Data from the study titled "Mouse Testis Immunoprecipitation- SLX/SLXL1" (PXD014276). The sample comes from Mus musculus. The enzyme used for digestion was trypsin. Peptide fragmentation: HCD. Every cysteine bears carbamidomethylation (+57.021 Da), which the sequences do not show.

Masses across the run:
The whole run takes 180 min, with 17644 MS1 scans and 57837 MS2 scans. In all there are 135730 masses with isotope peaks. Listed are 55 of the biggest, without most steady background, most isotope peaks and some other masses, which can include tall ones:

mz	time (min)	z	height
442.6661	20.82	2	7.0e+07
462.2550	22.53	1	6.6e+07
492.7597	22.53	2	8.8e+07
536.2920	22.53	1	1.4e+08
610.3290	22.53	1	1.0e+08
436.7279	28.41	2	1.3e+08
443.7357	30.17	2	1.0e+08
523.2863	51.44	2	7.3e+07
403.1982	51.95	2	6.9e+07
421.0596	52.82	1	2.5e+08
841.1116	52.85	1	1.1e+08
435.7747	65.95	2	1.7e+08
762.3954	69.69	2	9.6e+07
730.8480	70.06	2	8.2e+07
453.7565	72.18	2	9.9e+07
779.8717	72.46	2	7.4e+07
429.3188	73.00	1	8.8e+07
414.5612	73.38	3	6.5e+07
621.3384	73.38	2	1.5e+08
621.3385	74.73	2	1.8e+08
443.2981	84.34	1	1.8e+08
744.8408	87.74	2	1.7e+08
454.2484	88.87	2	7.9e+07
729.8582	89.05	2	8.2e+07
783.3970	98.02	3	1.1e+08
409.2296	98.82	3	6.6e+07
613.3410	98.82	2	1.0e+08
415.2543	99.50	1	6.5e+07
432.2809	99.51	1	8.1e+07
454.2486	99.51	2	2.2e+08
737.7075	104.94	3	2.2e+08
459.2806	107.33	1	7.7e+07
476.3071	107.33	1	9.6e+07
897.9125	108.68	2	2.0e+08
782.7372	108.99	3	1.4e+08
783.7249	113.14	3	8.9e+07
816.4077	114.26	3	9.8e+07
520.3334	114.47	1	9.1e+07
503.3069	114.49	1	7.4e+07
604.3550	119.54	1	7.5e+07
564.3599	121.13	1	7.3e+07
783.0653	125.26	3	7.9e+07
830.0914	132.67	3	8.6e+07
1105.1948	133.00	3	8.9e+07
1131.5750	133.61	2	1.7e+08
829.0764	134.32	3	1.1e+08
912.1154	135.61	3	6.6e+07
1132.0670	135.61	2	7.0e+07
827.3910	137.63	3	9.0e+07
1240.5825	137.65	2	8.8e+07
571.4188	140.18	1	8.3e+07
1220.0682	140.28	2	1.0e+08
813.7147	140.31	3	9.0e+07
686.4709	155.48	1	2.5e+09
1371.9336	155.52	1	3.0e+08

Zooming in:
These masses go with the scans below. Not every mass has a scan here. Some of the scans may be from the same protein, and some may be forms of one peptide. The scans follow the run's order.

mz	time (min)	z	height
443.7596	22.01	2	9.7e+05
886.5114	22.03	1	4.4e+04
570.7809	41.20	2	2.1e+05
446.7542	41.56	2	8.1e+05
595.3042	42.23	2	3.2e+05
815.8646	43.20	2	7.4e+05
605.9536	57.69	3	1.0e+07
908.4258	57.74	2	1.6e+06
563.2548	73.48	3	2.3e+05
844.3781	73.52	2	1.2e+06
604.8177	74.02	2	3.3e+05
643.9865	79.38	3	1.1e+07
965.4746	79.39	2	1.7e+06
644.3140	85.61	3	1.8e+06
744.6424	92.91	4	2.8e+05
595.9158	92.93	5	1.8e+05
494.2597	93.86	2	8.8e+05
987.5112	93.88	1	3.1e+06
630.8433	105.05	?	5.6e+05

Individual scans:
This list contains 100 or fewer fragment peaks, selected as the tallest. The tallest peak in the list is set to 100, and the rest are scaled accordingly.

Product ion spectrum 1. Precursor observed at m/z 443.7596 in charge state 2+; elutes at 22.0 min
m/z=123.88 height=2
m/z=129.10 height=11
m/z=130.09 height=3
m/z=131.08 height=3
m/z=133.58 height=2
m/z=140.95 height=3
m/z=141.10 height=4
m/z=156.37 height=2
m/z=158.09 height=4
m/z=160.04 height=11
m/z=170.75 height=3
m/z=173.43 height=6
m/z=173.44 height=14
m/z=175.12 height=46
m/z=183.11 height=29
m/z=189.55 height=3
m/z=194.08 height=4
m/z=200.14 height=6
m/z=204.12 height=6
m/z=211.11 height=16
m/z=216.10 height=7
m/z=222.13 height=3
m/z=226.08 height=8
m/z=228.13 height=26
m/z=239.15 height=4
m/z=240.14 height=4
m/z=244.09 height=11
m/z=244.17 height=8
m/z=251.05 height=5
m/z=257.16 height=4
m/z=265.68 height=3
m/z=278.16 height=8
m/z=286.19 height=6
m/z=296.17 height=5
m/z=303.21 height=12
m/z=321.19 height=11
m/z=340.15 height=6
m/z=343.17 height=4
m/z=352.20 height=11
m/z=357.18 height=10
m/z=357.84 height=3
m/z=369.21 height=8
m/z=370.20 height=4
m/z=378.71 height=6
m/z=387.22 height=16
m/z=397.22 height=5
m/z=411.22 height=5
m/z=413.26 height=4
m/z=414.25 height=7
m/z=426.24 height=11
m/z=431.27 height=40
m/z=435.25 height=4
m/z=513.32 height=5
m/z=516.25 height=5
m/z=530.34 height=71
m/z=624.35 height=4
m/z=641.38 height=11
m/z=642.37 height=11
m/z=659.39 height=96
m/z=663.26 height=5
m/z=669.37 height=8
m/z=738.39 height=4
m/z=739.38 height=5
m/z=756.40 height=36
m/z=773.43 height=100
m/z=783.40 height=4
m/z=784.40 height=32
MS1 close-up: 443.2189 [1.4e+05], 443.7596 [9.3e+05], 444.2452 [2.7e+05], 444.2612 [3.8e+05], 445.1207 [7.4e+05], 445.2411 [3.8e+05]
First choice: LNEVQKR
Reliability: very strong
From: Pericentriolar material 1 protein (Pcm1, Q9R0L6)
Matched peaks: 773.43 (y(6)), 659.39 (y(5)), 530.34 (y(4)), 175.12 (y(1)), 431.27 (y(3)), 756.40 (y(6)-NH3), 228.13 (b(2)), 387.22 (y(6)++), 211.11 (b(2)-NH3), 303.21 (y(2)), 244.09 (internal NE), 641.38 (y(5)-H2O), 321.19 (y(5)-H2O++), 357.18 (b(3)), 226.08 (internal NE-H2O), 414.25 (y(3)-NH3), 216.10 (internal NE-CO), 286.19 (y(2)-NH3), 340.15 (b(3)-NH3), 200.14 (a(2)), 378.71 (y(6)-NH3++), 158.09 (y(1)-NH3), 257.16 (y(4)-NH3++), 413.26 (y(3)-H2O), 265.68 (y(4)++)

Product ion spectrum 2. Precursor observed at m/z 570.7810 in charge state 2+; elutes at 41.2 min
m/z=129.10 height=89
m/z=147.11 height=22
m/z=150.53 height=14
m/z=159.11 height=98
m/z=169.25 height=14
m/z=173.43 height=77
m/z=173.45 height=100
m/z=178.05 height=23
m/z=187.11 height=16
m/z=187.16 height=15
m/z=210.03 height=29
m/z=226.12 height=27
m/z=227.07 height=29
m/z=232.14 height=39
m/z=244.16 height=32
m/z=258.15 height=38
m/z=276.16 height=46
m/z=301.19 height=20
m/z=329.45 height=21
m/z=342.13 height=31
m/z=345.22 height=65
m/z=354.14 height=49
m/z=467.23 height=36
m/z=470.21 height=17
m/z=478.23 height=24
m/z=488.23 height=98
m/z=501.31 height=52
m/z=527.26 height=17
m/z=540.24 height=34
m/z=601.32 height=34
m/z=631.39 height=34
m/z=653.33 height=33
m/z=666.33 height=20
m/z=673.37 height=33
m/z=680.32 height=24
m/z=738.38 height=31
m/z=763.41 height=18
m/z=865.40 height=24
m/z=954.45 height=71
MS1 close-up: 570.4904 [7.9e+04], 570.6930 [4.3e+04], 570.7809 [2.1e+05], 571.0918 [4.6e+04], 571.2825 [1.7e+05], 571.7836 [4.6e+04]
First choice: SVSEHLPDEK
Reliability: very strong
From: Pericentriolar material 1 protein (Pcm1, Q9R0L6)
Matched peaks: 488.23 (y(4)), 159.11 (a(2)), 129.10 (y(1)-H2O), 954.45 (y(8)), 354.14 (internal SEH), 276.16 (y(2)), 258.15 (y(2)-H2O), 467.23 (internal SEHL), 540.24 (b(5)), 601.32 (y(5)), 653.33 (b(6)), 342.13 (internal PDE), 738.38 (y(6)), 865.40 (b(8)), 147.11 (y(1)), 527.26 (y(9)++), 187.11 (b(2))

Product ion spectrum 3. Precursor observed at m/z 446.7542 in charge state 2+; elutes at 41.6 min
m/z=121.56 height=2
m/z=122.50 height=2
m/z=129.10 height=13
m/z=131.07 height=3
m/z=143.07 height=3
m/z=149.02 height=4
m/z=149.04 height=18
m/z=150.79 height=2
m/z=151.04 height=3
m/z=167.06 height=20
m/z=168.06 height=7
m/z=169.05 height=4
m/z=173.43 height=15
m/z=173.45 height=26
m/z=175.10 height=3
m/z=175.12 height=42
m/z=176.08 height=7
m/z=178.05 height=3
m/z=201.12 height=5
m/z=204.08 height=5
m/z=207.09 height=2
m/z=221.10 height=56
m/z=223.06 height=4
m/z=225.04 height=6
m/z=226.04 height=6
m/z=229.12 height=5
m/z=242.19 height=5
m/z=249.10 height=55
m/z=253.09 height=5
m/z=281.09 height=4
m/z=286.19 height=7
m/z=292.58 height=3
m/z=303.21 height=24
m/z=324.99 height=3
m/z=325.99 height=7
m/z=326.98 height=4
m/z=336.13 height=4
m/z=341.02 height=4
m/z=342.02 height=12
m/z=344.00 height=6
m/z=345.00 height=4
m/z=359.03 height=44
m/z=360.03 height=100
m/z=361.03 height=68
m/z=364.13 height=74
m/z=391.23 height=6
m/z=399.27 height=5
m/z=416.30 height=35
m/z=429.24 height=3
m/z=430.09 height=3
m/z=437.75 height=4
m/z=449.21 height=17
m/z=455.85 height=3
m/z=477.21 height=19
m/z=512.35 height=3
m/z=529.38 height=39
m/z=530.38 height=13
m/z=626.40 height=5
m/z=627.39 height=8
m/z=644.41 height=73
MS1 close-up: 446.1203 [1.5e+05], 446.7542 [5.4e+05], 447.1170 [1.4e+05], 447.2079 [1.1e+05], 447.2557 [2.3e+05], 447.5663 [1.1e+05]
First choice: [Gln->pyro-Glu]-QHDLLKR
Reliability: very strong
From: Pericentriolar material 1 protein (Pcm1, Q9R0L6)
Matched peaks: 364.13 (b(3)), 644.41 (y(5)), 221.10 (a(2)), 249.10 (b(2)), 175.12 (y(1)), 529.38 (y(4)), 416.30 (y(3)), 303.21 (y(2)), 477.21 (b(4)), 449.21 (a(4)), 627.39 (y(5)-NH3), 286.19 (y(2)-NH3), 391.23 (y(6)++), 399.27 (y(3)-NH3), 626.40 (y(5)-H2O), 201.12 (internal DL-CO), 253.09 (internal HD), 242.19 (internal LK), 229.12 (internal DL), 437.75 (prec-H2O++), 336.13 (a(3)), 512.35 (y(4)-NH3)

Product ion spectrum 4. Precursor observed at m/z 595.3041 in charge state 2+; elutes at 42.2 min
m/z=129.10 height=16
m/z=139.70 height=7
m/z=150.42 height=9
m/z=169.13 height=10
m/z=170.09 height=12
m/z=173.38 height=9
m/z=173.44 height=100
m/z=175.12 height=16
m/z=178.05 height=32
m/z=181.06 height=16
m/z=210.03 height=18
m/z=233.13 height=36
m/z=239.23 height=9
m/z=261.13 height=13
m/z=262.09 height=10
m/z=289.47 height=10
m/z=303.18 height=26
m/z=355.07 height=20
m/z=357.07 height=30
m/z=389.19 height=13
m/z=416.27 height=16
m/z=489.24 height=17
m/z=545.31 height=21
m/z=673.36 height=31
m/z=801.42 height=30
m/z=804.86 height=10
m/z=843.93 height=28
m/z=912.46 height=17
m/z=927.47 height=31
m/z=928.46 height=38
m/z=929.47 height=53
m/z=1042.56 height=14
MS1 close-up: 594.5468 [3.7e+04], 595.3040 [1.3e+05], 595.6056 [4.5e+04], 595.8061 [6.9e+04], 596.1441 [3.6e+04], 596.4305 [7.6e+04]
First choice: M[Oxidation]LQQQEQLR
Reliability: very strong
From: Pericentriolar material 1 protein (Pcm1, Q9R0L6)
Matched peaks: 929.47 (y(7)), 233.13 (a(2)), 673.36 (y(5)), 801.42 (y(6)), 545.31 (y(4)), 912.46 (y(7)-NH3), 416.27 (y(3)), 175.12 (y(1)), 1042.56 (y(8)), 261.13 (b(2)), 389.19 (b(3))

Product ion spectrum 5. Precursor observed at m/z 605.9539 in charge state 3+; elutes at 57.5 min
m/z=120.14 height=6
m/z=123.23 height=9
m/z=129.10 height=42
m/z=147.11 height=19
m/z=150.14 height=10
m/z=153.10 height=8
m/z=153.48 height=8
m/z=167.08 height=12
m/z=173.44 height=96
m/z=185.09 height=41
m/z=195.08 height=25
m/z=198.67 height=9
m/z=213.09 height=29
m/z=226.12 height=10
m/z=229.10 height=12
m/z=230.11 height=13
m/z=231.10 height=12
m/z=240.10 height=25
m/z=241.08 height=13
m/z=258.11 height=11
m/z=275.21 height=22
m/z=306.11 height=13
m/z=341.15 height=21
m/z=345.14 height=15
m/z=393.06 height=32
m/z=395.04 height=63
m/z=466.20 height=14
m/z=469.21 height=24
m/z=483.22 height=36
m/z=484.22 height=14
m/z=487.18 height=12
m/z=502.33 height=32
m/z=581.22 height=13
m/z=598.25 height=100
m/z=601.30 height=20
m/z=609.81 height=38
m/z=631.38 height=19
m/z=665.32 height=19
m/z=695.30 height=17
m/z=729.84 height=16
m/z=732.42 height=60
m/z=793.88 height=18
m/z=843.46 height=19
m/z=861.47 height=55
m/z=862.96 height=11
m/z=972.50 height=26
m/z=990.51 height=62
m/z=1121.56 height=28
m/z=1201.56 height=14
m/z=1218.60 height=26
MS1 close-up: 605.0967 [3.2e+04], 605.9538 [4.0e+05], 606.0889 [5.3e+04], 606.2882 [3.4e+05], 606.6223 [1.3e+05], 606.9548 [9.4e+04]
First choice: DPQQEPMEETENLKK
Reliability: very strong
From: Pericentriolar material 1 protein (Pcm1, Q9R0L6)
Matched peaks: 598.25 (b(5)), 990.51 (y(8)), 732.42 (y(6)), 861.47 (y(7)), 129.10 (y(1)-H2O), 185.09 (a(2)), 609.81 (y(10)++), 483.22 (internal PQQE), 502.33 (y(4)), 213.09 (b(2)), 1121.56 (y(9)), 1218.60 (y(10)), 972.50 (y(8)-H2O), 240.10 (internal QE-H2O), 195.08 (b(2)-H2O), 469.21 (b(4)), 275.21 (y(2)), 341.15 (b(3)), 665.32 (y(11)-H2O++), 631.38 (y(5)), 147.11 (y(1)), 843.46 (y(7)-H2O), 793.88 (y(13)-NH3++), 695.30 (b(6)), 729.84 (y(12)-NH3++), 345.14 (internal TEN), 1201.56 (y(10)-NH3), 581.22 (b(5)-NH3), 230.11 (internal QE-CO), 231.10 (internal ET), 229.10 (internal PM), 258.11 (internal QE), 226.12 (internal PQ)

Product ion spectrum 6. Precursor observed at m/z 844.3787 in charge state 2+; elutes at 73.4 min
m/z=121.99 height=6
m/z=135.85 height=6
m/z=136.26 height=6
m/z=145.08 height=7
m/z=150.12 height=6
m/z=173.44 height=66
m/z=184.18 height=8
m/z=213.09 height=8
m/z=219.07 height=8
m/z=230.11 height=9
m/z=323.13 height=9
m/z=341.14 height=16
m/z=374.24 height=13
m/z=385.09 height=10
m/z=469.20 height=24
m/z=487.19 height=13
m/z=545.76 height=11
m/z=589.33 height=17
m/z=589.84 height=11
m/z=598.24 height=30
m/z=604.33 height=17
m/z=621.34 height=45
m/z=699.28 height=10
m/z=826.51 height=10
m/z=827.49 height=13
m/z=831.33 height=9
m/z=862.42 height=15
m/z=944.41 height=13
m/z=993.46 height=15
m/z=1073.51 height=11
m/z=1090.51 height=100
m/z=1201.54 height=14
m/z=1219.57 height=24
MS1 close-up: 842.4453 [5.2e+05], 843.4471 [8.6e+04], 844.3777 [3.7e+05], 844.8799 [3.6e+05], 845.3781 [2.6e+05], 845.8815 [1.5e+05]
Relative to scan 5, the neutral mass is about 128.10 Da lighter. The peaks in common include scan 5's b(2), b(3), b(4) and b(5). Shifted by that mass: scan 5's y(4) to 374.24 (y(3) here), y(6) to 604.33 (y(5) here), y(8) to 862.42 (y(7) here), y(9) to 993.46 (y(8) here), y(10) to 1090.51 (y(9) here).
First choice: DPQQEPMEETENLK
Reliability: very strong
From: Pericentriolar material 1 protein (Pcm1, Q9R0L6)
Matched peaks: 1090.51 (y(9)), 598.24 (b(5)), 1219.57 (y(10)), 469.20 (b(4)), 604.33 (y(5)), 341.14 (b(3)), 862.42 (y(7)), 993.46 (y(8)), 1201.54 (y(10)-H2O), 487.19 (internal EPME), 374.24 (y(3)), 545.76 (y(9)++), 323.13 (b(3)-H2O), 213.09 (b(2))

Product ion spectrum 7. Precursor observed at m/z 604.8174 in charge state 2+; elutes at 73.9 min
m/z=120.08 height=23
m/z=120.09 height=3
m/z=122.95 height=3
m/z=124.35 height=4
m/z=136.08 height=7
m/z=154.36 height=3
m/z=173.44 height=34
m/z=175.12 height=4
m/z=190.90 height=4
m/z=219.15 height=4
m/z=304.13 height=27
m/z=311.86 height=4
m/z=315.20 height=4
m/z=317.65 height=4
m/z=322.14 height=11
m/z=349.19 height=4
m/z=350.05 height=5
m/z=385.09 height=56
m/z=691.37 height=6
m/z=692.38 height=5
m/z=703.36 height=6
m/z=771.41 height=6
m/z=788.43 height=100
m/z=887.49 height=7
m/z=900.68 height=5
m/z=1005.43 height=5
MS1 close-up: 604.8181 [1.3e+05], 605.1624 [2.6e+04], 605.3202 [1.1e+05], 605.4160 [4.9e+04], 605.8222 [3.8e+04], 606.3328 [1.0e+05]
First choice: SSFVPSTSLQR
Reliability: strong
From: Pericentriolar material 1 protein (Pcm1, Q9R0L6)
Matched peaks: 788.43 (y(7)), 304.13 (b(3)-H2O), 120.08 (imm. F), 322.14 (b(3)), 887.49 (y(8)), 771.41 (y(7)-NH3), 691.37 (y(6)), 175.12 (y(1))

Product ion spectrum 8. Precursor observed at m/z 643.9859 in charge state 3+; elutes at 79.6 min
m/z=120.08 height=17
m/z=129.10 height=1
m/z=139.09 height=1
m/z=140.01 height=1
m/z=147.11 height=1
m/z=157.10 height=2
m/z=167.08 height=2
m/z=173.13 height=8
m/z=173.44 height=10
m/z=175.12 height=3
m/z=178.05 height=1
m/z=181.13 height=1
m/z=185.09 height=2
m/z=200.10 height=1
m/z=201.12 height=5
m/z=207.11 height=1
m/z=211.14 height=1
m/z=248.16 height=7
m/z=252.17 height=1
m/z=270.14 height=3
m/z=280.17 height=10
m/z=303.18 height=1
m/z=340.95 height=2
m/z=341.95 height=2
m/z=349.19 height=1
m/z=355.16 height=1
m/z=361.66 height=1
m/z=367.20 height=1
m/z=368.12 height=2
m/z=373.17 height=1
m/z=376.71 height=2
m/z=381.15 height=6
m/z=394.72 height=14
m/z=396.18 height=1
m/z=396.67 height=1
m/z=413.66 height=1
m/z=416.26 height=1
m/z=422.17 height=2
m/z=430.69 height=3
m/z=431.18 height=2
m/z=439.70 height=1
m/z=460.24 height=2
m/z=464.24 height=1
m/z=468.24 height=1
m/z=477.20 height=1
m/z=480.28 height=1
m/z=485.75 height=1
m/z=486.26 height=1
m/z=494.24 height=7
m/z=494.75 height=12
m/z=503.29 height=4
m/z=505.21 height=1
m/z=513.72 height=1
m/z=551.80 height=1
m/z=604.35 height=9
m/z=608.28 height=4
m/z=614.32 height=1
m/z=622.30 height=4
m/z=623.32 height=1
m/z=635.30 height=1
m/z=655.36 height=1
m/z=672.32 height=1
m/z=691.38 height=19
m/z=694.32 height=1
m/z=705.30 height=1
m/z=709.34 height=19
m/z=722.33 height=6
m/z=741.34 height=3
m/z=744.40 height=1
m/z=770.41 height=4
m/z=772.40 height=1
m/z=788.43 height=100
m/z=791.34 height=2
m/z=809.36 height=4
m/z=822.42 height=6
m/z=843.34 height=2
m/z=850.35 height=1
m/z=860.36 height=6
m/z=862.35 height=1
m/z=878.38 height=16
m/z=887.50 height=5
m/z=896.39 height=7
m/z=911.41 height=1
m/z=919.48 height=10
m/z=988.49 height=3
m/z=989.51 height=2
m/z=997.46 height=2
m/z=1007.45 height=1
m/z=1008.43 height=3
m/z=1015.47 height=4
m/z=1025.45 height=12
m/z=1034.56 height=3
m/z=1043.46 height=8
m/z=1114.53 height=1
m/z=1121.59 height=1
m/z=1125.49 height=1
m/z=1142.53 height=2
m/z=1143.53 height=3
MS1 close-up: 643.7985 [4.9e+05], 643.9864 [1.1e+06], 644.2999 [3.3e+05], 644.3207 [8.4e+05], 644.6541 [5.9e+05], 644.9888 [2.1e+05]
Compared with scan 7, this peptide measures about 721.32 Da heavier. Shared peaks include that scan's y(1), y(6), y(7) and y(8). Moved by the same mass: scan 7's b(3) to 1043.46 (b(9) here).
First choice: DQHLNNSSFVPSTSLQR
Reliability: very strong
From: Pericentriolar material 1 protein (Pcm1, Q9R0L6)
Matched peaks: 788.43 (y(7)), 691.38 (y(6)), 120.08 (imm. F), 878.38 (b(8)-H2O), 394.72 (y(7)++), 1025.45 (b(9)-H2O), 604.35 (y(5)), 1043.46 (b(9)), 173.13 (internal SL-CO), 896.39 (b(8)), 494.24 (b(4)), 381.15 (b(3)), 722.33 (b(6)), 887.50 (y(8)), 201.12 (internal SL), 770.41 (y(7)-H2O), 503.29 (y(4)), 809.36 (b(7)), 608.28 (b(5)), 1034.56 (y(9)), 175.12 (y(1)), 1143.53 (b(10) isotope), 167.08 (internal PS-H2O), 157.10 (internal PS-CO), 791.34 (b(7)-H2O), 185.09 (internal PS), 1142.53 (b(10)), 396.18 (b(7)-H2O++), 416.26 (y(3)), 396.67 (b(7)-NH3++), 303.18 (y(2)), 1125.49 (b(10)-NH3), 1114.53 (a(10)), 361.66 (b(6)++), 614.32 (internal PSTSLQ), 486.26 (internal PSTSL), 705.30 (b(6)-NH3), 477.20 (b(4)-NH3), 373.17 (internal PSTS), 439.70 (b(8)-H2O++), 1121.59 (y(10)), 513.72 (b(9)-NH3++)

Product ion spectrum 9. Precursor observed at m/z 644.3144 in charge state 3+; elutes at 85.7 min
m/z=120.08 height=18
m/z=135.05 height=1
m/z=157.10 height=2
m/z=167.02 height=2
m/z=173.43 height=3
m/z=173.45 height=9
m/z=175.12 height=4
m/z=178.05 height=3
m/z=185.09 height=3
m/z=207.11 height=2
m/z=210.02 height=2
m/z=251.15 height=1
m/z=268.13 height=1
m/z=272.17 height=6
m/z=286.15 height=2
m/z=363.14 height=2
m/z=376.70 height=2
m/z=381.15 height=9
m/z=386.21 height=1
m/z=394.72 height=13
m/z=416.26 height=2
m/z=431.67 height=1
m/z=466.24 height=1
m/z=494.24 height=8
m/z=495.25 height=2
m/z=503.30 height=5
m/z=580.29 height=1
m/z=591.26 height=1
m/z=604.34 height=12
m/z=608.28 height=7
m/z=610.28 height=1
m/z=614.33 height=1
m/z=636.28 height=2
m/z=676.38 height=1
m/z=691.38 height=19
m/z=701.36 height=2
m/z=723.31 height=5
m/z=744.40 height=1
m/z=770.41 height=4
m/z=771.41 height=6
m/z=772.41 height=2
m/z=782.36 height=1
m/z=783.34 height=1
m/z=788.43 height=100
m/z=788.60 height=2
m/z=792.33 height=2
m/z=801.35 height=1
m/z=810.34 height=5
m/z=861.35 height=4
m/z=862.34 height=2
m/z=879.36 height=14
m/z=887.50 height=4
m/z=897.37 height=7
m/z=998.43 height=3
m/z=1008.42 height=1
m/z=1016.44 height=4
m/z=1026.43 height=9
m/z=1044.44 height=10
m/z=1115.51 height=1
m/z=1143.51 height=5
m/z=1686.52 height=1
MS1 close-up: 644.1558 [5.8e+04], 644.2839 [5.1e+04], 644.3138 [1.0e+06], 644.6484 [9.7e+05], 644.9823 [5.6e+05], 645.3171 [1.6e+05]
Against scan 8, the neutral mass is about 0.99 Da heavier. The peaks in common include scan 8's y(1), y(3), y(4), y(5), y(6), y(7), y(7)++ and y(8). Shifted by that mass: that scan's b(6) to 723.31, b(7) to 810.34, b(8) to 897.37, b(9) to 1044.44, b(10) to 1143.51.
First choice: DQHLNN[Deamidated]SSFVPSTSLQR
Reliability: strong
From: Pericentriolar material 1 protein (Pcm1, Q9R0L6)
Matched peaks: 788.43 (y(7)), 691.38 (y(6)), 120.08 (imm. F), 879.36 (b(8)-H2O), 394.72 (y(7)++), 604.34 (y(5)), 1044.44 (b(9)), 381.15 (b(3)), 1026.43 (b(9)-H2O), 494.24 (b(4)), 897.37 (b(8)), 608.28 (b(5)), 723.31 (b(6)), 810.34 (b(7)), 503.30 (y(4)), 1143.51 (b(10)), 175.12 (y(1)), 770.41 (y(7)-H2O), 887.50 (y(8)), 1016.44 (a(9)), 185.09 (internal PS), 792.33 (b(7)-H2O), 286.15 (y(2)-NH3), 157.10 (internal PS-CO), 416.26 (y(3)), 363.14 (b(3)-H2O), 1115.51 (a(10)), 251.15 (internal HL), 466.24 (a(4)), 580.29 (a(5))

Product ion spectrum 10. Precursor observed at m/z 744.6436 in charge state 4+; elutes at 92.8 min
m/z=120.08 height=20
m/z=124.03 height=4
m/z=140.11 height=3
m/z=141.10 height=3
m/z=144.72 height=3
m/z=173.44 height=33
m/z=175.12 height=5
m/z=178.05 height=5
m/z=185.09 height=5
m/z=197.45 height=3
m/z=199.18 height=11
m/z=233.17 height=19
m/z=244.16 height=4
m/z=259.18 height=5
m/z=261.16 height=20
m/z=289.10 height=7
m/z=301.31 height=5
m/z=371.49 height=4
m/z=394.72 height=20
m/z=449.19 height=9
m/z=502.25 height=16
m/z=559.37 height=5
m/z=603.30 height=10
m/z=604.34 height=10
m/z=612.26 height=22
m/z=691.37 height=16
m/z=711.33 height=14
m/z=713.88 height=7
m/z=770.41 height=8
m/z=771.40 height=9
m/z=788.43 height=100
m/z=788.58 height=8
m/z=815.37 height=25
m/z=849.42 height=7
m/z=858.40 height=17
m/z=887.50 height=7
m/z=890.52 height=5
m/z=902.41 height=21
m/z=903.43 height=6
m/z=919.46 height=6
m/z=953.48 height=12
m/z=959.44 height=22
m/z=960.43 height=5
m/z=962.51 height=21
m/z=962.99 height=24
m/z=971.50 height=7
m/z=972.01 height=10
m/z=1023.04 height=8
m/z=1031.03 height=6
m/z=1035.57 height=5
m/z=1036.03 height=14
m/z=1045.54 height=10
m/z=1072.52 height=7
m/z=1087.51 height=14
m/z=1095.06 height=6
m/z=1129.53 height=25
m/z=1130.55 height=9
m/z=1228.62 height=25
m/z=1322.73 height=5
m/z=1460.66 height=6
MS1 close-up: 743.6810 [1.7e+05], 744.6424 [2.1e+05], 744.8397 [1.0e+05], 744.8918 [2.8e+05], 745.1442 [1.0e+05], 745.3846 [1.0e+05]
Against scan 8, the neutral mass is about 1045.61 Da heavier. The peaks in common include that scan's y(1), y(5), y(6), y(7), y(7)++ and y(8).
First choice: LLGELHNLRDQHLNNSSFVPSTSLQR
Reliability: strong
From: Pericentriolar material 1 protein (Pcm1, Q9R0L6)
Matched peaks: 788.43 (y(7)), 1228.62 (b(22)-NH3++), 962.99 (b(17)-NH3++), 962.51 (b(17)-H2O++), 120.08 (imm. F), 394.72 (y(7)++), 691.37 (y(6)), 1036.03 (b(18)-H2O++), 199.18 (a(2)), 604.34 (y(5)), 771.40 (y(7)-NH3), 770.41 (b(13)++), 887.50 (y(8)), 713.88 (b(12)++), 971.50 (b(17)++), 919.46 (b(16)-NH3++), 890.52 (b(8)), 185.09 (internal PS), 175.12 (y(1))
Probably mixed in: IFVGGLSPDTPEEK (2+), giving 261.16 (b(2)), 502.25 (y(4)), 603.30 (y(5)), 815.37 (y(7)), 902.41 (y(8)), 1072.52 (y(10))

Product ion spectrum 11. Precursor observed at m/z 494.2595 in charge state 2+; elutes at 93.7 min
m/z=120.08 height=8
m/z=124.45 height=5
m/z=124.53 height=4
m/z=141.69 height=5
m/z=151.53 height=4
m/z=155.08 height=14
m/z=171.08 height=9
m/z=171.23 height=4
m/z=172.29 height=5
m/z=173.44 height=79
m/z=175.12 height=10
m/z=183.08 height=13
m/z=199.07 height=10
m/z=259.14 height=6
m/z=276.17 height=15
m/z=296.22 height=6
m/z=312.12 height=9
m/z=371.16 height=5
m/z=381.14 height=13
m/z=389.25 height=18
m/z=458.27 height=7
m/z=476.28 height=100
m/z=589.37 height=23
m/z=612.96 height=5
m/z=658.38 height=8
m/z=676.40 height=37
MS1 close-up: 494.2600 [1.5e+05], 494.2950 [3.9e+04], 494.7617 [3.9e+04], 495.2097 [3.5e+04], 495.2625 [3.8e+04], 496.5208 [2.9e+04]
First choice: [Gln->pyro-Glu]-QAESLSLTR
Reliability: very strong
From: Pericentriolar material 1 protein (Pcm1, Q9R0L6)
Matched peaks: 476.28 (y(4)), 676.40 (y(6)), 589.37 (y(5)), 389.25 (y(3)), 276.17 (y(2)), 155.08 (a(2)), 183.08 (b(2)), 381.14 (b(4)-H2O), 175.12 (y(1)), 312.12 (b(3)), 458.27 (y(4)-H2O), 259.14 (y(2)-NH3)

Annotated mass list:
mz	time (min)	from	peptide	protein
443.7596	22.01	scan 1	LNEVQKR	Pcm1
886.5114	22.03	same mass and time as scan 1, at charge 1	LNEVQKR	Pcm1
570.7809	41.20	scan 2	SVSEHLPDEK	Pcm1
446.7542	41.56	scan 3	[Gln->pyro-Glu]-QHDLLKR	Pcm1
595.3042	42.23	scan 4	M[Oxidation]LQQQEQLR	Pcm1
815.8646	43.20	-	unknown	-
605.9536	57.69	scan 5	DPQQEPMEETENLKK	Pcm1
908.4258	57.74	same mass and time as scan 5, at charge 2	DPQQEPMEETENLKK	Pcm1
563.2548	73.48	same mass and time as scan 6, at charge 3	DPQQEPMEETENLK	Pcm1
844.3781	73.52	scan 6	DPQQEPMEETENLK	Pcm1
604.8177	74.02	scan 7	SSFVPSTSLQR	Pcm1
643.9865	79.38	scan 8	DQHLNNSSFVPSTSLQR	Pcm1
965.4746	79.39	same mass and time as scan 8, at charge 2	DQHLNNSSFVPSTSLQR	Pcm1
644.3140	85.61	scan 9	DQHLNN[Deamidated]SSFVPSTSLQR	Pcm1
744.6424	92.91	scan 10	LLGELHNLRDQHLNNSSFVPSTSLQR	Pcm1
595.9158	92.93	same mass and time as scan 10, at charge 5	LLGELHNLRDQHLNNSSFVPSTSLQR	Pcm1
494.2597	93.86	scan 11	[Gln->pyro-Glu]-QAESLSLTR	Pcm1
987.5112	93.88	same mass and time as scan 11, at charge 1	[Gln->pyro-Glu]-QAESLSLTR	Pcm1
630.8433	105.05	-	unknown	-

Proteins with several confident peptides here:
- Scans 1, 2, 3, 4, 5, 6, 7, 8, 9, 10 and 11: 10 peptides of Pericentriolar material 1 protein (Pcm1, Q9R0L6). These scans cover residues 264-294, 367-375, 384-393, 413-438 and 498-504 of its 2025 residues.